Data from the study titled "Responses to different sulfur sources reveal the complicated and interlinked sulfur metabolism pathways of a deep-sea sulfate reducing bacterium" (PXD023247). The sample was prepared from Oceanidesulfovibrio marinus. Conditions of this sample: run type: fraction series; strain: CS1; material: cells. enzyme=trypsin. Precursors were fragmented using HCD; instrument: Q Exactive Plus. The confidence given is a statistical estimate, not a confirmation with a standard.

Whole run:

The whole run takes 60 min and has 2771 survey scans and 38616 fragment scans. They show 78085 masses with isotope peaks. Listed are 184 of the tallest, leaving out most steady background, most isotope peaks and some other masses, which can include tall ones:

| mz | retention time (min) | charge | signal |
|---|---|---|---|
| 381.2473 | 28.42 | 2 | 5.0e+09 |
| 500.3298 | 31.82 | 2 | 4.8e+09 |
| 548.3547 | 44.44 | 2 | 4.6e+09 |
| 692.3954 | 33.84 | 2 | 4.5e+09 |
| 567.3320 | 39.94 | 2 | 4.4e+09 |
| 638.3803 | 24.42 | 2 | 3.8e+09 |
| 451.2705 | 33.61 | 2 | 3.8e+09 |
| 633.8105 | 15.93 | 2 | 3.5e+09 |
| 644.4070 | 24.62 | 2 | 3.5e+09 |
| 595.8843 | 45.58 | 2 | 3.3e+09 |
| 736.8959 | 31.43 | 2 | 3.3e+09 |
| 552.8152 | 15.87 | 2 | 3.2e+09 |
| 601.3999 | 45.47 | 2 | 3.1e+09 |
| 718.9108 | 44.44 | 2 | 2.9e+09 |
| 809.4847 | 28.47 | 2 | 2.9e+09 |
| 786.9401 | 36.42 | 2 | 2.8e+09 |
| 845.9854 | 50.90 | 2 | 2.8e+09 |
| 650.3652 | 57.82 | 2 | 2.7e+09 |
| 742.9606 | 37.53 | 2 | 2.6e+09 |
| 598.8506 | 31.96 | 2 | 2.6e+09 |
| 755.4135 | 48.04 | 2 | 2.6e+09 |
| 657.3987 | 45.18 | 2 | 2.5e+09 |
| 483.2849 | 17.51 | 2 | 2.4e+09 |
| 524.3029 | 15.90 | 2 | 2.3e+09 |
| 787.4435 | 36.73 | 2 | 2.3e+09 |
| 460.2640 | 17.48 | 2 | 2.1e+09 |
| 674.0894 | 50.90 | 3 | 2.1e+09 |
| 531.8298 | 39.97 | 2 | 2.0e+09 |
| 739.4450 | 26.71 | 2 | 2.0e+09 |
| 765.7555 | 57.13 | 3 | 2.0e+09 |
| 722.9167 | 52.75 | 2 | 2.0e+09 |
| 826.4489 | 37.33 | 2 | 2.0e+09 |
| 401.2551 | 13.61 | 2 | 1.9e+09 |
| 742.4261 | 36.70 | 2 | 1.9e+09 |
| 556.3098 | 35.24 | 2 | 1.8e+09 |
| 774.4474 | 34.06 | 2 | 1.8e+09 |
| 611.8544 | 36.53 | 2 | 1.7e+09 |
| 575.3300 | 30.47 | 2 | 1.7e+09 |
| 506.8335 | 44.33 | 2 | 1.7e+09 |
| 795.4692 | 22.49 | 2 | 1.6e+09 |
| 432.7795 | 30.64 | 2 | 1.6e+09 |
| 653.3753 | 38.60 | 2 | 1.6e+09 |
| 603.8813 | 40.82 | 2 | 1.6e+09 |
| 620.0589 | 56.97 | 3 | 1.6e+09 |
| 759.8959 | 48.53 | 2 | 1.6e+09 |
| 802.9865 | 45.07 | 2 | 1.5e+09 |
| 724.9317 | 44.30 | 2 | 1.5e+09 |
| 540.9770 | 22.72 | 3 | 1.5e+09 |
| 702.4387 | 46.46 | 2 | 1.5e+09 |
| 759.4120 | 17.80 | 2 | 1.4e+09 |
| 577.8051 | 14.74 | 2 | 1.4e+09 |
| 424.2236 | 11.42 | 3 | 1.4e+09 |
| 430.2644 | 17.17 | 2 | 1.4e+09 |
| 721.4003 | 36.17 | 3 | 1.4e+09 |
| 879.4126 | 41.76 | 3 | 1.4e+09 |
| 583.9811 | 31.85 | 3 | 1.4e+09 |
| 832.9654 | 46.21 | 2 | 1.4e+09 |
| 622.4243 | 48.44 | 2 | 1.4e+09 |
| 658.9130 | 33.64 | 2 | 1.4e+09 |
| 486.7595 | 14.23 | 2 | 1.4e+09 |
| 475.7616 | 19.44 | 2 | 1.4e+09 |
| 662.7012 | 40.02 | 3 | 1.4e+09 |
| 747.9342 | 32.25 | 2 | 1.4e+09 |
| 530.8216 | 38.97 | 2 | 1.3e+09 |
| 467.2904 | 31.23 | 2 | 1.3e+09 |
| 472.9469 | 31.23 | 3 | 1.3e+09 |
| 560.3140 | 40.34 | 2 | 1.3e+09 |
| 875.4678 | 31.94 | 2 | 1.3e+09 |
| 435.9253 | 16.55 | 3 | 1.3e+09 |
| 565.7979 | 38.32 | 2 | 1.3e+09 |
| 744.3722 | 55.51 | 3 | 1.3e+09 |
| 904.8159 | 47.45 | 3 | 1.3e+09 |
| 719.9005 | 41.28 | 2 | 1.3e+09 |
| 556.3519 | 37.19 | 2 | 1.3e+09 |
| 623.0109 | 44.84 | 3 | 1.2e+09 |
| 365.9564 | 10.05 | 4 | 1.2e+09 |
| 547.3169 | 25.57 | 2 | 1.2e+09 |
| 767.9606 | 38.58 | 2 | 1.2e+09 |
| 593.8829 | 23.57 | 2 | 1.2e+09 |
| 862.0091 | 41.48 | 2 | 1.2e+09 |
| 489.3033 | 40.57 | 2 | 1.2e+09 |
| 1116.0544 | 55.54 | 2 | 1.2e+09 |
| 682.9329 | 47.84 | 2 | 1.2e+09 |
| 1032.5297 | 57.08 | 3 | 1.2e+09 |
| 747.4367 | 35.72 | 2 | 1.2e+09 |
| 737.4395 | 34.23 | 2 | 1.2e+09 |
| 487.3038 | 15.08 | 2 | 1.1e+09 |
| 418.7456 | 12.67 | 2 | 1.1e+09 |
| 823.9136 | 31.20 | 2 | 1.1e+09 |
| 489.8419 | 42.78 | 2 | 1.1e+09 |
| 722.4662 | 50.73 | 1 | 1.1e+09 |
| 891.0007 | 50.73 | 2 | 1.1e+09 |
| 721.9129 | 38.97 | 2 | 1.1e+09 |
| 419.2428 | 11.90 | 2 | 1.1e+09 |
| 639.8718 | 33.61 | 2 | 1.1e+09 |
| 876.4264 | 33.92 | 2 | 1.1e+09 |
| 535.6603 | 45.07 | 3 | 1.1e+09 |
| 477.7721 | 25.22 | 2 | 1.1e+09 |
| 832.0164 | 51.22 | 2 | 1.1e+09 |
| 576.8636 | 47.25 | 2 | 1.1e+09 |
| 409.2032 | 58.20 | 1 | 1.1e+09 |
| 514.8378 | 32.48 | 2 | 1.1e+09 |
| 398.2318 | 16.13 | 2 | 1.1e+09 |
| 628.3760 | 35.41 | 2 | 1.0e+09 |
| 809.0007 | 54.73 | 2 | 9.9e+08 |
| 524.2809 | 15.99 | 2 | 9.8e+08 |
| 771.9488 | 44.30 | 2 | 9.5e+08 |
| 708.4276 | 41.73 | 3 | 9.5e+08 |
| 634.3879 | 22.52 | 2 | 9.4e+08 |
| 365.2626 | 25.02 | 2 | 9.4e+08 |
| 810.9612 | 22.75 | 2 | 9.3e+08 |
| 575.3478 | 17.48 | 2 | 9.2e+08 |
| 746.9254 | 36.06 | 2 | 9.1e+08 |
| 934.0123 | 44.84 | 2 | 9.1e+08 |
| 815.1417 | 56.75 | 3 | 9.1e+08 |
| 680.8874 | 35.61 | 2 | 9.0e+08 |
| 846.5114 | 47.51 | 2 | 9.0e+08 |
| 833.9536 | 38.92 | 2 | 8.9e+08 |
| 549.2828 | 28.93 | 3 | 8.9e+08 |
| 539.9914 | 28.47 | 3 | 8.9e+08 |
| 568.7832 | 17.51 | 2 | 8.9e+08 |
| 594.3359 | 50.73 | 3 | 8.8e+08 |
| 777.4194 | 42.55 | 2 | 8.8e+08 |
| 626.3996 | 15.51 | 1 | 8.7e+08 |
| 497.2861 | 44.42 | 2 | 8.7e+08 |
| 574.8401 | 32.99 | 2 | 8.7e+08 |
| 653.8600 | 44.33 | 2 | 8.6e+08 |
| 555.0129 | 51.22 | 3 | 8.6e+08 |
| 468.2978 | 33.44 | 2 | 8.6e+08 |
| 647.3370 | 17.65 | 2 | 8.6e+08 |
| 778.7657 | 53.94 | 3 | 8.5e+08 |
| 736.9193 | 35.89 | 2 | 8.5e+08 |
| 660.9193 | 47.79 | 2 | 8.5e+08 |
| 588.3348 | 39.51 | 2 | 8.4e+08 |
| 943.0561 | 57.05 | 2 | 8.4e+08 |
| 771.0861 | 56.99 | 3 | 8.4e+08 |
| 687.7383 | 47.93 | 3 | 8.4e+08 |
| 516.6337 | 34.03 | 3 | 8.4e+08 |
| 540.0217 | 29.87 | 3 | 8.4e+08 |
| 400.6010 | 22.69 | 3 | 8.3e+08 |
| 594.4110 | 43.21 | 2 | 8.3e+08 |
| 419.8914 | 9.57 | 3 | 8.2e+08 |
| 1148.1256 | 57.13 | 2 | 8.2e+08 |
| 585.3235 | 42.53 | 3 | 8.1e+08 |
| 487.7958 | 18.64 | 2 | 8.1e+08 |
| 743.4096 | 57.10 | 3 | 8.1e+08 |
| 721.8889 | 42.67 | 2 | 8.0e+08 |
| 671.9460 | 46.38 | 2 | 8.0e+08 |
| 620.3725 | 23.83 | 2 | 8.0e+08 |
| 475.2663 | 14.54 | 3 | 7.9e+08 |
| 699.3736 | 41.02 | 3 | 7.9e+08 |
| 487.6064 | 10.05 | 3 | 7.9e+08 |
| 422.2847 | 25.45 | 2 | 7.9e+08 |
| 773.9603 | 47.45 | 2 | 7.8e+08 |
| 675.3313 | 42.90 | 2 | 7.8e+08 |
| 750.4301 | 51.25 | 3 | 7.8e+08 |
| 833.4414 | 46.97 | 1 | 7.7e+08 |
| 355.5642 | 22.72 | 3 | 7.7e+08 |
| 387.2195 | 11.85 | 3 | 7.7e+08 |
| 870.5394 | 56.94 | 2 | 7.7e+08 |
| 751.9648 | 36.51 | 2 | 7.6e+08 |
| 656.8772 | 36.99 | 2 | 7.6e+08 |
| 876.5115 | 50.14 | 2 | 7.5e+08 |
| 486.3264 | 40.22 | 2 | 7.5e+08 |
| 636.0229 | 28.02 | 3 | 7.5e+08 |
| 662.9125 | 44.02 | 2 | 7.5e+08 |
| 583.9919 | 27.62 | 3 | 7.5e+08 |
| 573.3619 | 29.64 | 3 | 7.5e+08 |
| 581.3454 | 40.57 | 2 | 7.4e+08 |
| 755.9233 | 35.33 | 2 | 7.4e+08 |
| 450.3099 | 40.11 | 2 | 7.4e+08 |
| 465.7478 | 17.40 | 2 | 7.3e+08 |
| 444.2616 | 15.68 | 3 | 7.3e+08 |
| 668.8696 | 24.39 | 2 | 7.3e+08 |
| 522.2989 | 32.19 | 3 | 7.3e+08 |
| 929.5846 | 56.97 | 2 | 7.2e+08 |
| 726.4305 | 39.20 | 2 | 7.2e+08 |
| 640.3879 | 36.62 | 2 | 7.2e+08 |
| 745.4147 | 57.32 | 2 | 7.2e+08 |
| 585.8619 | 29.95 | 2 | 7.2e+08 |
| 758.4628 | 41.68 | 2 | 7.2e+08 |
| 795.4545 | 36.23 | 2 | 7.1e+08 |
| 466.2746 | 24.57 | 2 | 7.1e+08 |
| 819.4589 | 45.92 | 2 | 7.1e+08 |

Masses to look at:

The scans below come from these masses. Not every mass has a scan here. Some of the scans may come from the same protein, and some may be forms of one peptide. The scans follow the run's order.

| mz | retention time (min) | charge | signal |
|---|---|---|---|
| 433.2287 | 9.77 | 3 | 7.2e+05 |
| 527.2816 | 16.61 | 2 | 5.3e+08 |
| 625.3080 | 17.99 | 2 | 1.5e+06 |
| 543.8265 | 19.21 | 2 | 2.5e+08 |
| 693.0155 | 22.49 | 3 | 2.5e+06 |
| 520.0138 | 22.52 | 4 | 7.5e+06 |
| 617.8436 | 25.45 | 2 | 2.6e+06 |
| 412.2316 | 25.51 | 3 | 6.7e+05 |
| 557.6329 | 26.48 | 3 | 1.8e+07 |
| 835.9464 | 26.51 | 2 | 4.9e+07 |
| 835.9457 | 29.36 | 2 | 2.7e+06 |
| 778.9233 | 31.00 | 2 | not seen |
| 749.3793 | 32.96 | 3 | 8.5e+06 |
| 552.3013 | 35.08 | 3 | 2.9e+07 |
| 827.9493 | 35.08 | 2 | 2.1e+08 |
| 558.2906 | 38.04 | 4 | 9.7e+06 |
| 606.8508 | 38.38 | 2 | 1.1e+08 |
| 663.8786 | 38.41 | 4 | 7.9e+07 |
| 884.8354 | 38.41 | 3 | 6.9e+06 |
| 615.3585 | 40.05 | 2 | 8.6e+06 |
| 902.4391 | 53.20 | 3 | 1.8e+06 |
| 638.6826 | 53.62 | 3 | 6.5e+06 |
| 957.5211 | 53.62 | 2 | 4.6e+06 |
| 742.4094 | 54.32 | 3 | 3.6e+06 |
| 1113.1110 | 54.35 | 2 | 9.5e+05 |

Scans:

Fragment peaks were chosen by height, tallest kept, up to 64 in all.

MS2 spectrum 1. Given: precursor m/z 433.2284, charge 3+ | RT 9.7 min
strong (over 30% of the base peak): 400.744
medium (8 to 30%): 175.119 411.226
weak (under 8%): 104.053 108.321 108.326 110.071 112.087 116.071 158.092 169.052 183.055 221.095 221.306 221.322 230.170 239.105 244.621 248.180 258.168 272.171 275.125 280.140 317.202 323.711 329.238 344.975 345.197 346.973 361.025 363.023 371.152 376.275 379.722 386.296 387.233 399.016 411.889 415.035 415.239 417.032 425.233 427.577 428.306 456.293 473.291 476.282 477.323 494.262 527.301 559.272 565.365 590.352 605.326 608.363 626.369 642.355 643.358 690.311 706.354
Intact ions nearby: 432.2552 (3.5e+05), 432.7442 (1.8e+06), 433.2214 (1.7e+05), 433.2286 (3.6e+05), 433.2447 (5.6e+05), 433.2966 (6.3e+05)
Labelled peaks: 104.053 = immonium M, 110.071 = immonium H, 230.170 = intact tag, 244.621 = b4(2+), 275.125 = b2, 280.140 = b5(2+), 376.275 = y1, 477.323 = y2, 559.272 = b5, 590.352 = y3-18, 608.363 = y3, 690.311 = b6
Call: HHVNAMMTK(+229.16), probability 0.85
Protein: Branched-chain-amino-acid aminotransferase (ilvE, A0A6P1ZGY0)

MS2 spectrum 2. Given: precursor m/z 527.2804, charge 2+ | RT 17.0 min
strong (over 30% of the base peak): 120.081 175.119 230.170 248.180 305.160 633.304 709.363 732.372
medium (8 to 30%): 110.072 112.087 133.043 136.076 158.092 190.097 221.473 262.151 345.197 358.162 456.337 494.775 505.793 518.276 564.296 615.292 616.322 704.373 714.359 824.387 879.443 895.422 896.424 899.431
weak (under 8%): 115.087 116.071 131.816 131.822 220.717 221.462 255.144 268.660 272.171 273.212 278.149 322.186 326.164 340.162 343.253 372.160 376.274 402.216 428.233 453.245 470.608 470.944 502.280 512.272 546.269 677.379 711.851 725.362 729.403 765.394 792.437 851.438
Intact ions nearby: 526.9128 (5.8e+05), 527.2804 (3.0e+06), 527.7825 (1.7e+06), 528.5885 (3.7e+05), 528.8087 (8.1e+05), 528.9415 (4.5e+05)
Labelled peaks: 112.087 = immonium R-17, 120.081 = immonium F, 158.092 = y1-17, 175.119 = y1, 230.170 = intact tag, 305.160 = y2-17, 322.186 = y2, 345.197 = b1, 402.216 = b2, 518.276 = parent-18(2+), 546.269 = b4, 615.292 = b5-18, 633.304 = b5, 704.373 = a6, 709.363 = y7, 714.359 = b6-18, 732.372 = b6, 879.443 = b7
Call: (+229.16)-DGGSSVFR, probability 0.99
Protein: Branched-chain-amino-acid aminotransferase (ilvE, A0A6P1ZGY0)

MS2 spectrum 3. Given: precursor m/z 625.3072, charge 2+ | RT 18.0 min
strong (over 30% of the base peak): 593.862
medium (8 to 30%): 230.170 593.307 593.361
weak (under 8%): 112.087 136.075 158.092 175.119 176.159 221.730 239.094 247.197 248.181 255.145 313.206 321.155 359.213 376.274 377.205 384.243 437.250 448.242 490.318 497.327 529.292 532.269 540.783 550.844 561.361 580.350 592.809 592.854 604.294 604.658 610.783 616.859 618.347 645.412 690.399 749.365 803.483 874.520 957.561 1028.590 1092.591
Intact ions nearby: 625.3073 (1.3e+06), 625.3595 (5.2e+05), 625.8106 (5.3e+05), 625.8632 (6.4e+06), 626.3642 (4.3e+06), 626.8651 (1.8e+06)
Labelled peaks: 112.087 = immonium R-17, 136.075 = immonium Y, 158.092 = y1-17, 175.119 = y1, 230.170 = intact tag, 321.155 = y2-17, 377.205 = b1, 437.250 = y3, 593.307 = parent-64(2+), 749.365 = b5-64
Call: (+229.16)-M(+15.99)GYTDVYR, probability 0.90
Protein: Rhodanese-like domain-containing protein (DQK91_13555, A0A6P1ZDV7)

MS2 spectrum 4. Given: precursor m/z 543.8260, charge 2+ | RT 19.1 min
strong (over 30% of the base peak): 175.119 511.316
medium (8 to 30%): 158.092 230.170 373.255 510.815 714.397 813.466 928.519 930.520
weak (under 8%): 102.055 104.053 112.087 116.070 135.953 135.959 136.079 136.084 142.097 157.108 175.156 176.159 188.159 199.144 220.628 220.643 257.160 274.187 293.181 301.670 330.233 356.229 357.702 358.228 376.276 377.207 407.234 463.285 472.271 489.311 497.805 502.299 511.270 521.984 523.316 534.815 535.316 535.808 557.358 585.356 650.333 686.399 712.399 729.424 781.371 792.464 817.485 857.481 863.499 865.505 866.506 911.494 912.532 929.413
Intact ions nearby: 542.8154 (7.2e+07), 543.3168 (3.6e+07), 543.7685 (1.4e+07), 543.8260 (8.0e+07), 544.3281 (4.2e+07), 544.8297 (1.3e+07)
Labelled peaks: 102.055 = immonium E, 112.087 = immonium R-17, 157.108 = y1-18, 158.092 = y1-17, 175.119 = y1, 230.170 = intact tag, 257.160 = y2-17, 274.187 = y2, 330.233 = a1, 356.229 = y3-17, 358.228 = b1, 373.255 = y3, 472.271 = b2, 502.299 = y4, 534.815 = parent-18(2+), 535.316 = parent-17(2+), 557.358 = a3, 585.356 = b3, 686.399 = a4, 712.399 = y6-17, 714.397 = b4, 729.424 = y6, 813.466 = b5, 912.532 = b6
Call: (+229.16)-QNIEVVR, probability 0.99
Protein: dTDP-glucose 4,6-dehydratase (rfbB, A0ABX6NBG7)

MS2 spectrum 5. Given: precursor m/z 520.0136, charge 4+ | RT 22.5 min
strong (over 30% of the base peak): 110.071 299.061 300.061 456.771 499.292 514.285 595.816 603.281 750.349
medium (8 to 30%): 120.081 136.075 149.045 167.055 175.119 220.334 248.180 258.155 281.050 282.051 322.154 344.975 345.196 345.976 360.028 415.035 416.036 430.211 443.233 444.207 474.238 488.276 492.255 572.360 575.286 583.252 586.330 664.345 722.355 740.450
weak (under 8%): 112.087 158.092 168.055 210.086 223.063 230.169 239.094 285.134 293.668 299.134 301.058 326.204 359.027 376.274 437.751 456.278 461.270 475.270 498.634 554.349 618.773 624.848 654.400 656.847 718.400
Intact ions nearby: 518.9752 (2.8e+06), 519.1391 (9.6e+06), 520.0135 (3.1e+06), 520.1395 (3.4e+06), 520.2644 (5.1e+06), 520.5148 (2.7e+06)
Labelled peaks: 110.071 = immonium H, 112.087 = immonium R-17, 120.081 = immonium F, 136.075 = immonium Y, 158.092 = y1-17, 175.119 = y1, 230.169 = intact tag, 285.134 = internal FH, 293.668 = y6(2+), 345.196 = b1, 443.233 = y12(3+), 444.207 = b5(2+), 456.771 = y9(2+), 474.238 = b2, 492.255 = y13(3+), 514.285 = y10(2+), 575.286 = a3, 583.252 = b7(2+), 586.330 = y6, 595.816 = y11(2+), 603.281 = b3, 618.773 = b8(2+), 664.345 = y12(2+), 722.355 = a4, 750.349 = b4
Call: (+229.16)-DEEFHYDAVRPGSVAR, probability 0.99
Protein: Xanthine dehydrogenase family protein molybdopterin-binding subunit (E8L03_08220, A0ABX6NE80)

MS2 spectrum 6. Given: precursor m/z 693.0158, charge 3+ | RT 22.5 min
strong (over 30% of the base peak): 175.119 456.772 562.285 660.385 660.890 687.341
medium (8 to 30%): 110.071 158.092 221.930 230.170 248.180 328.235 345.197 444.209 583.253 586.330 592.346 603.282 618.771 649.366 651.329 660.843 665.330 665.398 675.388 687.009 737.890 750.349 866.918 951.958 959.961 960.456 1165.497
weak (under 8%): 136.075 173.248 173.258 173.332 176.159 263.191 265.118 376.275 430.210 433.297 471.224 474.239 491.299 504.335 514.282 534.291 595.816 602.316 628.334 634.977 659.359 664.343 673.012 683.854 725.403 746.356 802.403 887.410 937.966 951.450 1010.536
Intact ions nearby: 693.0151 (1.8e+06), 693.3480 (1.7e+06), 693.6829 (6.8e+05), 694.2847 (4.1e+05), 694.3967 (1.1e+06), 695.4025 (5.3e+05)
The same neutral mass as scan 5, in a different charge state and at about the same time. The peaks in common include scan 5's b7(2+), b8(2+), y1, y6, y9(2+), y10(2+), y11(2+) and y12(2+).
Labelled peaks: 110.071 = immonium H, 136.075 = immonium Y, 158.092 = y1-17, 175.119 = y1, 230.170 = intact tag, 345.197 = b1, 444.209 = b5(2+), 456.772 = y9(2+), 474.239 = b2, 514.282 = y10(2+), 583.253 = b7(2+), 586.330 = y6, 595.816 = y11(2+), 603.282 = b3, 618.771 = b8(2+), 664.343 = y12(2+), 687.009 = parent-18(3+), 687.341 = parent-17(3+), 725.403 = y7-17, 746.356 = b10(2+), 750.349 = b4, 802.403 = y14(2+), 887.410 = b5, 951.958 = b15(2+), 1010.536 = y10-17, 1165.497 = b7
Call: (+229.16)-DEEFHYDAVRPGSVAR, probability 0.99
Protein: Xanthine dehydrogenase family protein molybdopterin-binding subunit (E8L03_08220, A0ABX6NE80)

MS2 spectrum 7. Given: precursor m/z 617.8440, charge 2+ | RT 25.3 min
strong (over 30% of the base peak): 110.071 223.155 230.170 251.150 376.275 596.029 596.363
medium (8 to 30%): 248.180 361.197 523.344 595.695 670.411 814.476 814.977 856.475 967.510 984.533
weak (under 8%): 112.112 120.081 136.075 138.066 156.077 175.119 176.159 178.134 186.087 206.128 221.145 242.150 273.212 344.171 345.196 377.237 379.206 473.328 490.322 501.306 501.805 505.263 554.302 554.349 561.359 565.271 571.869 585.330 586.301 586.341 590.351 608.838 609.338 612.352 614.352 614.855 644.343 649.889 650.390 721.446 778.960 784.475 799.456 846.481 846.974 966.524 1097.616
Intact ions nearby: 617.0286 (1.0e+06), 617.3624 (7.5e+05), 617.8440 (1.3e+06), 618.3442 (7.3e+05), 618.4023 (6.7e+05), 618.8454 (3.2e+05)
Labelled peaks: 110.071 = immonium H, 120.081 = immonium F, 186.087 = internal QG, 223.155 = a2, 230.170 = intact tag, 242.150 = internal LQ, 251.150 = b2, 361.197 = b3-18, 376.275 = y1, 379.206 = b3, 523.344 = y2, 565.271 = b5, 608.838 = parent-18(2+), 609.338 = parent-18(2+)+i, 670.411 = y3, 799.456 = y4, 856.475 = y5, 966.524 = y6-18, 967.510 = y6-17, 984.533 = y6, 1097.616 = y7
Call: HLQGEFFK(+229.16), probability 0.99
Protein: Branched-chain-amino-acid aminotransferase (ilvE, A0A6P1ZGY0)

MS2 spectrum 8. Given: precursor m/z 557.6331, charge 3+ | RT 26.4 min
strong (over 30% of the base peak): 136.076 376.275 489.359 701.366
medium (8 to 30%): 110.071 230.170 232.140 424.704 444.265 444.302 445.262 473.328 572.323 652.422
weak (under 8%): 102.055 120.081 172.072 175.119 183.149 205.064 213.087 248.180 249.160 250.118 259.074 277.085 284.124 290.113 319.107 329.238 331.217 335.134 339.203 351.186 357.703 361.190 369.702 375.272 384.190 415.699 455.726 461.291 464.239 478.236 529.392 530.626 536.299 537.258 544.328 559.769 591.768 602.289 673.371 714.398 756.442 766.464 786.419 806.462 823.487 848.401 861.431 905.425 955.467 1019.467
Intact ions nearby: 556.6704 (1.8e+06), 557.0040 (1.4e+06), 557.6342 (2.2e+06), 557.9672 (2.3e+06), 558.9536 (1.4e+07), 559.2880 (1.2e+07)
Labelled peaks: 102.055 = immonium E, 136.076 = immonium Y, 172.072 = internal GN, 205.064 = internal M(+15.99)G, 230.170 = intact tag, 259.074 = internal EM(+15.99)-18, 277.085 = internal EM(+15.99), 319.107 = internal M(+15.99)GN, 329.238 = b1, 335.134 = internal GNY, 376.275 = y1, 444.265 = b2, 489.359 = y2, 536.299 = parent-64(3+), 544.328 = a3, 572.323 = b3, 652.422 = y3, 673.371 = a4, 701.366 = b4, 766.464 = y4, 806.462 = y5-17, 823.487 = y5, 848.401 = b5, 905.425 = b6, 955.467 = b7-64, 1019.467 = b7
Call: (+229.16)-VDQEM(+15.99)GNYLK(+229.16), probability 0.99
Protein: Hemerythrin (DQK91_08710, A0A6P1ZJ82)

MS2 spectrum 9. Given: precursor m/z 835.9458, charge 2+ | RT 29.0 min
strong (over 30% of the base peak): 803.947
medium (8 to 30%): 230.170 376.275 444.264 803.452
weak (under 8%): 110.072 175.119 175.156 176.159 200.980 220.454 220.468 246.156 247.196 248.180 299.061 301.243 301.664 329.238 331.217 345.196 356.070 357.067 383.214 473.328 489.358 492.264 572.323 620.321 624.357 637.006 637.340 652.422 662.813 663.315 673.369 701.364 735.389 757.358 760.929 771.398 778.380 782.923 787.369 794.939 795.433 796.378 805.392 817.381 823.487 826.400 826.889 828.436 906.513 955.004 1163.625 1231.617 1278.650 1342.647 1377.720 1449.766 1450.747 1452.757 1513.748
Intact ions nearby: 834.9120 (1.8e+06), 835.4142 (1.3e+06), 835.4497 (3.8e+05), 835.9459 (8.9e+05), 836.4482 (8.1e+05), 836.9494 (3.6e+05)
The same neutral mass as scan 8, at another charge, but 3 min later. Recurring here: scan 8's b1, b2, b3, b4, y1, y2, y3 and y5.
Labelled peaks: 230.170 = intact tag, 301.243 = a1, 329.238 = b1, 376.275 = y1, 444.264 = b2, 489.358 = y2, 572.323 = b3, 652.422 = y3, 663.315 = y9-17(2+), 673.369 = a4, 701.364 = b4, 803.947 = parent-64(2+), 823.487 = y5, 1163.625 = y8-64, 1231.617 = b9-64, 1278.650 = y9-64, 1342.647 = y9
Call: (+229.16)-VDQEM(+15.99)GNYLK(+229.16), probability 0.99
Protein: Hemerythrin (DQK91_08710, A0A6P1ZJ82)

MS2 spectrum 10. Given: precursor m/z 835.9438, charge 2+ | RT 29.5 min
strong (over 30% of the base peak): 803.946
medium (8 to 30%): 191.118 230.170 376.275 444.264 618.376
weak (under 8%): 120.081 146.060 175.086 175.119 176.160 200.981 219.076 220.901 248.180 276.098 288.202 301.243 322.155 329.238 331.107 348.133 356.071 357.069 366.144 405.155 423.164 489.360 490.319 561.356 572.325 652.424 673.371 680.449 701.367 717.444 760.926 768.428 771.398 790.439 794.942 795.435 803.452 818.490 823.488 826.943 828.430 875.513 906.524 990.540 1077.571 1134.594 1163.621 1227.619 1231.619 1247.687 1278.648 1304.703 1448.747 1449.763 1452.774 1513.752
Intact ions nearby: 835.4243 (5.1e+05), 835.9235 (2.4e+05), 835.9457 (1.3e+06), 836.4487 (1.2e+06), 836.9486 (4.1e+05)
Same precursor as scan 9. Shared peaks include that scan's b1, b2, b3, b4, y1, y2, y3 and y5.
Labelled peaks: 230.170 = intact tag, 301.243 = a1, 329.238 = b1, 376.275 = y1, 444.264 = b2, 489.360 = y2, 572.325 = b3, 652.424 = y3, 673.371 = a4, 701.367 = b4, 803.946 = parent-64(2+), 823.488 = y5, 826.943 = parent-18(2+), 906.524 = y6-64, 1163.621 = y8-64, 1227.619 = y8, 1231.619 = b9-64, 1278.648 = y9-64
Call: (+229.16)-VDQEM(+15.99)GNYLK(+229.16), probability 0.99
Protein: Hemerythrin (DQK91_08710, A0A6P1ZJ82)

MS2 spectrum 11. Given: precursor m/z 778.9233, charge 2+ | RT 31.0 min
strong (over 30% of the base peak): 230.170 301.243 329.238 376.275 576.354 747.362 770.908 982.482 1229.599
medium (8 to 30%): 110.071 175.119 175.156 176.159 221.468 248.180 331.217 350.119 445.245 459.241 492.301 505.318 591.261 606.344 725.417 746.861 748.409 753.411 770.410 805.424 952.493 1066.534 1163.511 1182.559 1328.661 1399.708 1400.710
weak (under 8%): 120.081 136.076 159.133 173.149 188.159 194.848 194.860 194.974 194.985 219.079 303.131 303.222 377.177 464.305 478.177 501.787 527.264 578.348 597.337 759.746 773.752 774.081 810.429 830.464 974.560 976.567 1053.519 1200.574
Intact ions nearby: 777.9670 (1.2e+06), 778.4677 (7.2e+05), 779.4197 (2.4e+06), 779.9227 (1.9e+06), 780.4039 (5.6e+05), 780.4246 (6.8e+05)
Labelled peaks: 120.081 = immonium F, 136.076 = immonium Y, 230.170 = intact tag, 301.243 = a1, 329.238 = b1, 376.275 = y1, 464.305 = a2, 492.301 = b2, 505.318 = y2, 576.354 = y3, 578.348 = a3, 606.344 = b3, 725.417 = a4, 753.411 = b4, 770.410 = parent-17(2+), 810.429 = b5
Call: (+229.16)-VYNFGGNAEK(+229.16), probability 0.90
Protein: dTDP-glucose 4,6-dehydratase (rfbB, A0ABX6NBG7)

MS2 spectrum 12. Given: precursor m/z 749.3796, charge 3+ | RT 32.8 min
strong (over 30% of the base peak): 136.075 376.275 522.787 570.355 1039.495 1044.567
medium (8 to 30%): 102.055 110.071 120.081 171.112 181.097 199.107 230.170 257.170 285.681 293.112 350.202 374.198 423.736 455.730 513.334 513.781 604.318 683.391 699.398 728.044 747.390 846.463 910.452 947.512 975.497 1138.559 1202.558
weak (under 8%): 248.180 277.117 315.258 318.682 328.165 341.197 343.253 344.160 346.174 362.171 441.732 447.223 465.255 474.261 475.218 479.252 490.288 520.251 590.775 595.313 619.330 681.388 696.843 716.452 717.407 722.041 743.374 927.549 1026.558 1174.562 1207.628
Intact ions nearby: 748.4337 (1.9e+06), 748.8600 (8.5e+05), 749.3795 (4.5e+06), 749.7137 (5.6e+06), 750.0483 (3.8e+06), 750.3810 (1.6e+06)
Labelled peaks: 102.055 = immonium E, 110.071 = immonium H, 120.081 = immonium F, 136.075 = immonium Y, 171.112 = internal PT-28, 181.097 = internal PT-18, 199.107 = internal PT, 230.170 = intact tag, 257.170 = y2(2+), 277.117 = internal FE, 285.681 = y3(2+), 293.112 = internal YE, 315.258 = a1, 328.165 = internal PTF-18, 341.197 = y4-18(2+), 343.253 = b1, 344.160 = internal YPT-18, 346.174 = internal PTF, 350.202 = y4(2+), 362.171 = internal YPT, 376.275 = y1, 423.736 = y5(2+), 465.255 = y6-18(2+), 474.261 = y6(2+), 475.218 = internal PTFE, 490.288 = b2, 513.334 = y2, 513.781 = y7-18(2+), 522.787 = y7(2+), 570.355 = y3, 595.313 = y8-18(2+), 604.318 = y8(2+), 619.330 = b3, 681.388 = y4-18, 683.391 = b4-64, 699.398 = y4, 728.044 = parent-64(3+), 743.374 = parent-18(3+), 747.390 = b4, 846.463 = y5, 910.452 = b5, 947.512 = y6, 975.497 = b6-64, 1026.558 = y7-18, 1039.495 = b6, 1044.567 = y7, 1138.559 = b7-64, 1174.562 = a7, 1202.558 = b7, 1207.628 = y8
Call: (+229.16)-LM(+15.99)EQYEYPTFEGHK(+229.16), probability 0.99
Protein: Hemerythrin (DQK91_08710, A0A6P1ZJ82)

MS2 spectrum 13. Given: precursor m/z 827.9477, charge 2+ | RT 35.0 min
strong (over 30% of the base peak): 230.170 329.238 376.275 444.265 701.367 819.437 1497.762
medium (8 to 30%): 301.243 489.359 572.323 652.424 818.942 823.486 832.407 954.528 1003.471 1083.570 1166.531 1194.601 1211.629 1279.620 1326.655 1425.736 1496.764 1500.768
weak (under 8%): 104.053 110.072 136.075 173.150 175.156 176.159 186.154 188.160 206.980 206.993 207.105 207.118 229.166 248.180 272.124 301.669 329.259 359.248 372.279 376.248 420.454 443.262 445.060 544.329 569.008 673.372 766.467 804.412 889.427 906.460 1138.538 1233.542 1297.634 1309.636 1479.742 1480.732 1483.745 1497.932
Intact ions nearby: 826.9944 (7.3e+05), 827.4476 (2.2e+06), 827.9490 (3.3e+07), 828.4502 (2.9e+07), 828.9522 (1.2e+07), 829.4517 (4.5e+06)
Against scan 10, this peptide measures about 15.99 Da lighter. Recurring here: scan 10's b1, b2, b3, b4, y1, y2, y3 and y5. Shifted by that mass: scan 10's y8 to 1211.629.
Labelled peaks: 104.053 = immonium M, 136.075 = immonium Y, 230.170 = intact tag, 301.243 = a1, 329.238 = b1, 359.248 = y1-17, 376.275 = y1, 444.265 = b2, 489.359 = y2, 544.329 = a3, 572.323 = b3, 652.424 = y3, 673.372 = a4, 701.367 = b4, 766.467 = y4, 804.412 = a5, 818.942 = parent-18(2+), 819.437 = parent-17(2+), 823.486 = y5, 832.407 = b5, 889.427 = b6, 954.528 = y6, 1003.471 = b7, 1083.570 = y7, 1138.538 = a8, 1166.531 = b8, 1194.601 = y8-17, 1211.629 = y8, 1279.620 = b9, 1309.636 = y9-17, 1326.655 = y9
Call: (+229.16)-VDQEMGNYLK(+229.16), probability 0.99
Protein: Hemerythrin (DQK91_08710, A0A6P1ZJ82)

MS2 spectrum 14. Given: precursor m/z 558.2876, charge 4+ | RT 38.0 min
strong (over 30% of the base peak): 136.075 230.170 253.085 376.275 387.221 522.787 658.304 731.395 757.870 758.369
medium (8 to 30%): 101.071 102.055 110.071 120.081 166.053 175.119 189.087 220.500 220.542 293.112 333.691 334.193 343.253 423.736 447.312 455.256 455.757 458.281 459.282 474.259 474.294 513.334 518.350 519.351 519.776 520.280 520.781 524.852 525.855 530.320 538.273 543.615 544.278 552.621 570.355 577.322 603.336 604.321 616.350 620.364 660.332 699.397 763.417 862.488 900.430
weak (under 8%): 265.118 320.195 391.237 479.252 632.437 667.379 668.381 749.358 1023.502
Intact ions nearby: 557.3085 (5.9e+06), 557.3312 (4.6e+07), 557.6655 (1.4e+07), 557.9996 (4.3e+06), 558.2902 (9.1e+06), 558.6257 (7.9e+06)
Relative to scan 12, the neutral mass is about 16.00 Da lighter. Shared peaks include scan 12's y1, y2, y3, y4, y5(2+), y6(2+), y7(2+) and y8(2+). Moved by the same mass: scan 12's b2 to 474.294, b3 to 603.336, b4 to 731.395, b6 to 1023.502.
Labelled peaks: 101.071 = immonium Q, 102.055 = immonium E, 110.071 = immonium H, 120.081 = immonium F, 136.075 = immonium Y, 230.170 = intact tag, 343.253 = b1, 376.275 = y1, 423.736 = y5(2+), 474.259 = y6(2+), 474.294 = b2, 513.334 = y2, 522.787 = y7(2+), 570.355 = y3, 603.336 = b3, 604.321 = y8(2+), 660.332 = y9-17(2+), 699.397 = y4, 731.395 = b4, 1023.502 = b6
Call: (+229.16)-LMEQYEYPTFEGHK(+229.16), probability 0.99
Protein: Hemerythrin (DQK91_08710, A0A6P1ZJ82)

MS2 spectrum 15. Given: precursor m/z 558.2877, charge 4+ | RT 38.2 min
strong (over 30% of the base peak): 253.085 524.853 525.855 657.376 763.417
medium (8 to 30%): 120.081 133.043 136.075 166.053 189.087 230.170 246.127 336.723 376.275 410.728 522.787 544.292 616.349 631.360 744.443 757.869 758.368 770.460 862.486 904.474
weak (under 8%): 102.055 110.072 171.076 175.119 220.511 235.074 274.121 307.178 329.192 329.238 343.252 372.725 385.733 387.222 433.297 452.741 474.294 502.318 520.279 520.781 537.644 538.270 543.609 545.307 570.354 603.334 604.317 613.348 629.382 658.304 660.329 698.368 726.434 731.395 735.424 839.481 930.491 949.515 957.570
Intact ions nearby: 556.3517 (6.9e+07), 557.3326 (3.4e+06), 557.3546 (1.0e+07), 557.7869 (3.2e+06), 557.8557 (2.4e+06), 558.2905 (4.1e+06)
The same precursor as scan 14 and at about the same time. The peaks in common include that scan's b1, b2, b3, b4, y1, y3, y7(2+) and y8(2+).
Labelled peaks: 102.055 = immonium E, 110.072 = immonium H, 120.081 = immonium F, 136.075 = immonium Y, 230.170 = intact tag, 343.252 = b1, 376.275 = y1, 474.294 = b2, 522.787 = y7(2+), 570.354 = y3, 603.334 = b3, 604.317 = y8(2+), 660.329 = y9-17(2+), 731.395 = b4, 930.491 = y6-17
Call: (+229.16)-LMEQYEYPTFEGHK(+229.16), probability 0.90
Protein: Hemerythrin (DQK91_08710, A0A6P1ZJ82)

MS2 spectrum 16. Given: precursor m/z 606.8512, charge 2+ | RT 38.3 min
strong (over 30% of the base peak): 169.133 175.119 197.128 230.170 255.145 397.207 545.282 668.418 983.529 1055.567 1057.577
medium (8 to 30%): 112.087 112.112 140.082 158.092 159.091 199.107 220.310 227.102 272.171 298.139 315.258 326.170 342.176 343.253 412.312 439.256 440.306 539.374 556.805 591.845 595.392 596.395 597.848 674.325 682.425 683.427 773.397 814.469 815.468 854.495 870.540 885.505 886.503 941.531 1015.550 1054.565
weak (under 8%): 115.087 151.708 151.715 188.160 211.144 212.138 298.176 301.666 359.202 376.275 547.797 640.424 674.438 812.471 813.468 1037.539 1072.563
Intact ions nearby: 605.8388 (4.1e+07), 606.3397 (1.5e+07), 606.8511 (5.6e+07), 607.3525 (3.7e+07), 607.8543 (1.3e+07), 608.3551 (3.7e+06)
Labelled peaks: 112.087 = immonium R-17, 158.092 = y1-17, 159.091 = immonium W, 175.119 = y1, 230.170 = intact tag, 255.145 = y2-17, 272.171 = y2, 342.176 = y3-17, 359.202 = y3, 412.312 = a2, 440.306 = b2, 539.374 = b3, 545.282 = y4, 597.848 = parent-18(2+), 640.424 = a4, 668.418 = b4, 674.325 = y5, 773.397 = y6, 854.495 = b5, 941.531 = b6
Call: (+229.16)-PLVEWSPR, probability 0.99
Protein: Hemerythrin (DQK91_08710, A0A6P1ZJ82)

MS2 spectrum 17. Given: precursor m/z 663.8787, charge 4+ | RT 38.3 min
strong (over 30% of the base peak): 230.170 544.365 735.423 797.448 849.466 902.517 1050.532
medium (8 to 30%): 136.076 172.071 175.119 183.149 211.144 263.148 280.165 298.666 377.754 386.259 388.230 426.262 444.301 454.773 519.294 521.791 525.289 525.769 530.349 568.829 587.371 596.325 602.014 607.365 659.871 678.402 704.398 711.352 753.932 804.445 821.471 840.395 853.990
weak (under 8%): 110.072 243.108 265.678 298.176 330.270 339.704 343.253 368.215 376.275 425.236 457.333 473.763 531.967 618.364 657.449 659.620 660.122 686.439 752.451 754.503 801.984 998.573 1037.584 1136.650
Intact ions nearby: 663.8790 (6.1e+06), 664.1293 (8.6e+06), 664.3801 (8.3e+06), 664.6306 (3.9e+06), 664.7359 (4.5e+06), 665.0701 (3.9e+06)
Labelled peaks: 110.072 = immonium H, 136.076 = immonium Y, 172.071 = internal GN, 175.119 = y1, 183.149 = internal PL-28, 211.144 = internal PL, 230.170 = intact tag, 243.108 = internal AGN, 263.148 = y5(2+), 280.165 = internal PLS-18, 298.176 = internal PLS, 298.666 = y6(2+), 343.253 = b1, 388.230 = y4, 444.301 = b2, 457.333 = internal VK(+229.16), 525.289 = y5, 525.769 = y10(2+), 531.967 = y13(3+), 544.365 = internal SVK(+229.16), 596.325 = y6, 602.014 = y15(3+), 607.365 = b3, 657.449 = internal LSVK(+229.16), 659.620 = parent-17(4+), 659.871 = parent-17(4+)+i, 660.122 = parent-17(4+)+2i, 678.402 = b4, 704.398 = y11(2+), 711.352 = y7, 735.423 = b5, 753.932 = y12(2+), 754.503 = internal PLSVK(+229.16), 797.448 = y13(2+), 801.984 = b11(2+), 821.471 = a6, 840.395 = y8, 849.466 = b6, 853.990 = y14(2+), 902.517 = y15(2+), 1050.532 = y10
Call: (+229.16)-LTYAGNPLSVK(+229.16)PLEDAHGGVR, probability 0.99
Protein: dTDP-glucose 4,6-dehydratase (rfbB, A0ABX6NBG7)

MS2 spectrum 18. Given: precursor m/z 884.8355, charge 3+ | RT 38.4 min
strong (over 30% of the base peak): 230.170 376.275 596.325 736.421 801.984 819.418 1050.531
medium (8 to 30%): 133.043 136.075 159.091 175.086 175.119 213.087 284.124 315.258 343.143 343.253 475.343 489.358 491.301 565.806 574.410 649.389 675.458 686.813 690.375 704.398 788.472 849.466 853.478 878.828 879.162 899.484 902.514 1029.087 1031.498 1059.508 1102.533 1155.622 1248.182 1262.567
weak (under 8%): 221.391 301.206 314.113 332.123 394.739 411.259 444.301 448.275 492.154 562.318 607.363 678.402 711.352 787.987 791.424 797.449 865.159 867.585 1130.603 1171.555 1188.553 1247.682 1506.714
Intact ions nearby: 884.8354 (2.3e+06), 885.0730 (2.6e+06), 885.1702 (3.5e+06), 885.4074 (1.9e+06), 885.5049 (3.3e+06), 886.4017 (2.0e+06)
Same neutral mass as scan 17, at another charge and at about the same time. Recurring here: that scan's b11(2+), y1, y6, y7, y10, y11(2+), y13(2+) and y15(2+).
Labelled peaks: 136.075 = immonium Y, 175.119 = y1, 230.170 = intact tag, 315.258 = a1, 343.253 = b1, 444.301 = b2, 596.325 = y6, 607.363 = b3, 678.402 = b4, 704.398 = y11(2+), 711.352 = y7, 797.449 = y13(2+), 801.984 = b11(2+), 849.466 = b6, 878.828 = parent-18(3+), 879.162 = parent-17(3+), 902.514 = y15(2+), 1029.087 = b15(2+), 1050.531 = y10, 1155.622 = y20(2+)
Call: (+229.16)-LTYAGNPLSVK(+229.16)PLEDAHGGVR, probability 0.99
Protein: dTDP-glucose 4,6-dehydratase (rfbB, A0ABX6NBG7)

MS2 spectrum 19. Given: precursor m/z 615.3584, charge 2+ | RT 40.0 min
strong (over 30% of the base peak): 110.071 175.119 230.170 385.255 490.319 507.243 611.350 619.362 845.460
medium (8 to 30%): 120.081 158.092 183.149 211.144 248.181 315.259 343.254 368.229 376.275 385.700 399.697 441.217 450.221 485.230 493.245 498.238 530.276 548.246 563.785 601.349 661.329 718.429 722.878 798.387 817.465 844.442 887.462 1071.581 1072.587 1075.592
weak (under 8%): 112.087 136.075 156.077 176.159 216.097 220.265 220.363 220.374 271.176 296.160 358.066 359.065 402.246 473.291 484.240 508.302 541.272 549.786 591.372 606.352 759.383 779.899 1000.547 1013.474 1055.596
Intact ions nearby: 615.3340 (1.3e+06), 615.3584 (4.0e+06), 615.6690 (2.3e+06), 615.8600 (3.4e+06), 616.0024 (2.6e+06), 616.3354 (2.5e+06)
Labelled peaks: no assignments
Call: no confident match

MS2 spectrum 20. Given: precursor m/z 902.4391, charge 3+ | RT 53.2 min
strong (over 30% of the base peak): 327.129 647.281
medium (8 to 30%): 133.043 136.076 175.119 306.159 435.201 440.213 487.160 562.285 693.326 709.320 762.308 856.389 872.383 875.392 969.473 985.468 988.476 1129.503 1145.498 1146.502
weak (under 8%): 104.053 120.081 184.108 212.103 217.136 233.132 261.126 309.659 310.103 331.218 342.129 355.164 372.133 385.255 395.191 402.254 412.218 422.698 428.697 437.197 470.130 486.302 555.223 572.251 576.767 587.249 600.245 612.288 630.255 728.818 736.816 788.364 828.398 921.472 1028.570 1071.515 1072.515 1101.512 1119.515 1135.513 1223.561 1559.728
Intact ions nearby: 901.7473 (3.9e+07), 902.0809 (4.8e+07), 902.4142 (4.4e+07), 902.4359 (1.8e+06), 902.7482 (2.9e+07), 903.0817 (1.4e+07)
Labelled peaks: 120.081 = immonium F, 133.043 = immonium C(cam), 136.076 = immonium Y, 175.119 = y1, 385.255 = y3, 486.302 = y4, 985.468 = y18(2+), 1028.570 = y10, 1223.561 = b9
Call: (+229.16)-DEVYTADEAFFC(+57.02)GTAAELTPIR, probability 0.90
Protein: Branched-chain-amino-acid aminotransferase (ilvE, A0A6P1ZGY0)
Likely interfering peptide: (+229.16)-TAC(+57.02)MYIC(+57.02)PNDLM(+15.99)ILDPDEMR, charge 3, m/z 901.75; its peaks: 306.159 = y2, 402.254 = b2, 435.201 = y3, 562.285 = b3, 647.281 = y5, 693.326 = b4, 762.308 = y6, 856.389 = b5, 875.392 = y7, 969.473 = b6, 988.476 = y8, 1129.503 = b7, 1135.513 = y9

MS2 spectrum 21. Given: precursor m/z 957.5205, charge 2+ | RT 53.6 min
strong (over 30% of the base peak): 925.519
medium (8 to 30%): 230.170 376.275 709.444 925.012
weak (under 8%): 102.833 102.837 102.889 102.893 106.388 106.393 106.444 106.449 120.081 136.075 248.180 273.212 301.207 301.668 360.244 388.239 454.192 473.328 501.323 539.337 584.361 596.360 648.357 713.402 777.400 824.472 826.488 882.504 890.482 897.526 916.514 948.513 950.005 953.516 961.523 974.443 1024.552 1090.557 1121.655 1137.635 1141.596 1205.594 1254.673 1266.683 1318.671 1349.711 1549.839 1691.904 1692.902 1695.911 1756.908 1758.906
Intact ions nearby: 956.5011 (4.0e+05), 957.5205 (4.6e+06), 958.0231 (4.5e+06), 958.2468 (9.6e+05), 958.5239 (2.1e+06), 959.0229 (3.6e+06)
Labelled peaks: 136.075 = immonium Y, 230.170 = intact tag, 273.212 = a1, 301.207 = b1, 360.244 = a2, 376.275 = y1, 388.239 = b2, 473.328 = a3, 501.323 = b3, 539.337 = y2, 584.361 = b4-64, 596.360 = y3, 648.357 = b4, 709.444 = y4, 713.402 = b5-64, 777.400 = b5, 824.472 = y5, 826.488 = b6-64, 890.482 = b6, 897.526 = b7-64, 925.519 = parent-64(2+), 948.513 = parent-18(2+), 953.516 = y6, 961.523 = b7, 1024.552 = y7, 1090.557 = b8, 1137.635 = y8, 1141.596 = b9-64, 1205.594 = b9, 1254.673 = b10-64, 1266.683 = y9, 1318.671 = b10, 1349.711 = y10-64, 1549.839 = y12-64
Call: (+229.16)-ASLM(+15.99)ELAEDLGYK(+229.16), probability 0.99
Protein: Branched-chain-amino-acid aminotransferase (ilvE, A0A6P1ZGY0)

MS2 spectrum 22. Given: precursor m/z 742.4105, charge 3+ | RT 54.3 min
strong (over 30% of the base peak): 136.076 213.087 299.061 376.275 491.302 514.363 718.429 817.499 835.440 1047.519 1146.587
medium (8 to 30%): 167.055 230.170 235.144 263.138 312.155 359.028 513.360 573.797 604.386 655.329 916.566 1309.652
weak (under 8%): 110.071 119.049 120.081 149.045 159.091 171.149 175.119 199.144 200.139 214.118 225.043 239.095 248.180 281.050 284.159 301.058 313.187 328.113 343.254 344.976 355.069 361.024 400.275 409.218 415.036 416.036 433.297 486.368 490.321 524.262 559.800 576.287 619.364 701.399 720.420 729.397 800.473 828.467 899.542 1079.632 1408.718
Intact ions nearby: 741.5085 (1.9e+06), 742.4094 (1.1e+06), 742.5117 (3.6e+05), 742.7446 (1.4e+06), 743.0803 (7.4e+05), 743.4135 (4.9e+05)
Labelled peaks: 120.081 = immonium F, 136.076 = immonium Y, 171.149 = internal VV-28, 199.144 = internal VV, 213.087 = internal DP, 214.118 = internal VN, 230.170 = intact tag, 235.144 = internal VY-28, 263.138 = internal VY, 312.155 = internal PDV, 313.187 = internal VVN, 328.113 = internal DPD, 343.254 = b1, 376.275 = y1, 490.321 = b2, 491.302 = y2, 604.386 = y3, 619.364 = b3, 701.399 = y4-17, 718.429 = y4, 800.473 = y5-17, 817.499 = y5, 835.440 = b5, 899.542 = y6-17, 916.566 = y6, 1047.519 = b7, 1079.632 = y7, 1146.587 = b8, 1309.652 = b9, 1408.718 = b10
Call: (+229.16)-LFETDPDVYVVNLDK(+229.16), probability 0.99
Protein: dTDP-glucose 4,6-dehydratase (rfbB, A0ABX6NBG7)

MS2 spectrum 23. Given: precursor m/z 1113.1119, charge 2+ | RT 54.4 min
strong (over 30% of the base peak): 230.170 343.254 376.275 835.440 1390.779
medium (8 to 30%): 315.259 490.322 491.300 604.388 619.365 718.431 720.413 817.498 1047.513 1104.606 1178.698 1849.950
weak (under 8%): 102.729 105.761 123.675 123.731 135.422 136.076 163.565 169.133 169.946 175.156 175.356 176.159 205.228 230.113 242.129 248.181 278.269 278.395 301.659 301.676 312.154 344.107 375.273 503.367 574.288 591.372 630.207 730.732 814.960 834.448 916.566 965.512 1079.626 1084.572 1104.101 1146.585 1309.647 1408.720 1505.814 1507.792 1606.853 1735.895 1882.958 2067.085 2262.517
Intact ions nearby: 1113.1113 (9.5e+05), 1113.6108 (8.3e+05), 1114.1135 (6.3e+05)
The same neutral mass as scan 22, in a different charge state and at about the same time. Shared peaks include scan 22's b10, y1, y2, y3, y4, y5, y6 and y7.
Labelled peaks: 136.076 = immonium Y, 230.170 = intact tag, 312.154 = internal PDV, 315.259 = a1, 343.254 = b1, 376.275 = y1, 490.322 = b2, 491.300 = y2, 574.288 = internal PDVYV, 591.372 = a3, 604.388 = y3, 619.365 = b3, 718.431 = y4, 720.413 = b4, 817.498 = y5, 835.440 = b5, 916.566 = y6, 1047.513 = b7, 1079.626 = y7, 1104.101 = parent-18(2+), 1146.585 = b8, 1178.698 = y8, 1309.647 = b9, 1390.779 = y10, 1408.720 = b10, 1505.814 = y11, 1507.792 = b11, 1606.853 = y12, 1735.895 = y13, 1849.950 = b14, 1882.958 = y14
Call: (+229.16)-LFETDPDVYVVNLDK(+229.16), probability 0.99
Protein: dTDP-glucose 4,6-dehydratase (rfbB, A0ABX6NBG7)

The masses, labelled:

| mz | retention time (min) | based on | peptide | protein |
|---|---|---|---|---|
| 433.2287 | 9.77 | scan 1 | HHVNAMMTK(+229.16) | ilvE |
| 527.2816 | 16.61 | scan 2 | (+229.16)-DGGSSVFR | ilvE |
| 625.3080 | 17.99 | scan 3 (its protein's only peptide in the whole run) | (+229.16)-M(+15.99)GYTDVYR | Rhodanese-like domain-containing protein (A0A6P1ZDV7) (rests on one peptide) |
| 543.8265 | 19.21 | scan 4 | (+229.16)-QNIEVVR | rfbB |
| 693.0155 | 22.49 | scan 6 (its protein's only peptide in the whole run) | (+229.16)-DEEFHYDAVRPGSVAR | Xanthine dehydrogenase family protein molybdopterin-binding subunit (A0ABX6NE80) (rests on one peptide) |
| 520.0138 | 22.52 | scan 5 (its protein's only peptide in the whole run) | (+229.16)-DEEFHYDAVRPGSVAR | Xanthine dehydrogenase family protein molybdopterin-binding subunit (A0ABX6NE80) (rests on one peptide) |
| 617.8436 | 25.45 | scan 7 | HLQGEFFK(+229.16) | ilvE |
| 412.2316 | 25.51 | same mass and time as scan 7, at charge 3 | HLQGEFFK(+229.16) | ilvE |
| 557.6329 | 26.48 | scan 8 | (+229.16)-VDQEM(+15.99)GNYLK(+229.16) | Hemerythrin (A0A6P1ZJ82) |
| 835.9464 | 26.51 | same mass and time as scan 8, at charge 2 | (+229.16)-VDQEM(+15.99)GNYLK(+229.16) | Hemerythrin (A0A6P1ZJ82) |
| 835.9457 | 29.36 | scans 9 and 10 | (+229.16)-VDQEM(+15.99)GNYLK(+229.16) | Hemerythrin (A0A6P1ZJ82) |
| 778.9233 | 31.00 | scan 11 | (+229.16)-VYNFGGNAEK(+229.16) | rfbB |
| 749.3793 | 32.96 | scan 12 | (+229.16)-LM(+15.99)EQYEYPTFEGHK(+229.16) | Hemerythrin (A0A6P1ZJ82) |
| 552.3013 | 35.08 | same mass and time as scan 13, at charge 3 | (+229.16)-VDQEMGNYLK(+229.16) | Hemerythrin (A0A6P1ZJ82) |
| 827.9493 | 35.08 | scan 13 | (+229.16)-VDQEMGNYLK(+229.16) | Hemerythrin (A0A6P1ZJ82) |
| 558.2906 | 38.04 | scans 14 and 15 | (+229.16)-LMEQYEYPTFEGHK(+229.16) | Hemerythrin (A0A6P1ZJ82) |
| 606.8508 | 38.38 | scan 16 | (+229.16)-PLVEWSPR | Hemerythrin (A0A6P1ZJ82) |
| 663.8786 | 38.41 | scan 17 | (+229.16)-LTYAGNPLSVK(+229.16)PLEDAHGGVR | rfbB |
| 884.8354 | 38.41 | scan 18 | (+229.16)-LTYAGNPLSVK(+229.16)PLEDAHGGVR | rfbB |
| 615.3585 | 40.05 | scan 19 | unknown | - |
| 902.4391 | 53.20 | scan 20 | (+229.16)-DEVYTADEAFFC(+57.02)GTAAELTPIR | ilvE |
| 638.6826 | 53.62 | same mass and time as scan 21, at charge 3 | (+229.16)-ASLM(+15.99)ELAEDLGYK(+229.16) | ilvE |
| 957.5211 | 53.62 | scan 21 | (+229.16)-ASLM(+15.99)ELAEDLGYK(+229.16) | ilvE |
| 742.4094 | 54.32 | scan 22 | (+229.16)-LFETDPDVYVVNLDK(+229.16) | rfbB |
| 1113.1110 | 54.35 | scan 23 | (+229.16)-LFETDPDVYVVNLDK(+229.16) | rfbB |

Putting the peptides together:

- Scans 1, 2, 7, 20 and 21: 5 peptides of Branched-chain-amino-acid aminotransferase (ilvE, A0A6P1ZGY0). These scans cover residues 46-53, 149-157, 222-234, 243-264 and 281-288 of its 306 residues.
- Scans 4, 11, 17, 18, 22 and 23: 4 peptides of dTDP-glucose 4,6-dehydratase (rfbB, A0ABX6NBG7). These scans cover residues 20-55 and 241-257 of its 340 residues.
- Scans 8, 9, 10, 12, 13, 14, 15 and 16: 3 peptides of Hemerythrin (DQK91_08710, A0A6P1ZJ82). These scans cover residues 2-9, 65-78 and 122-131 of its 136 residues.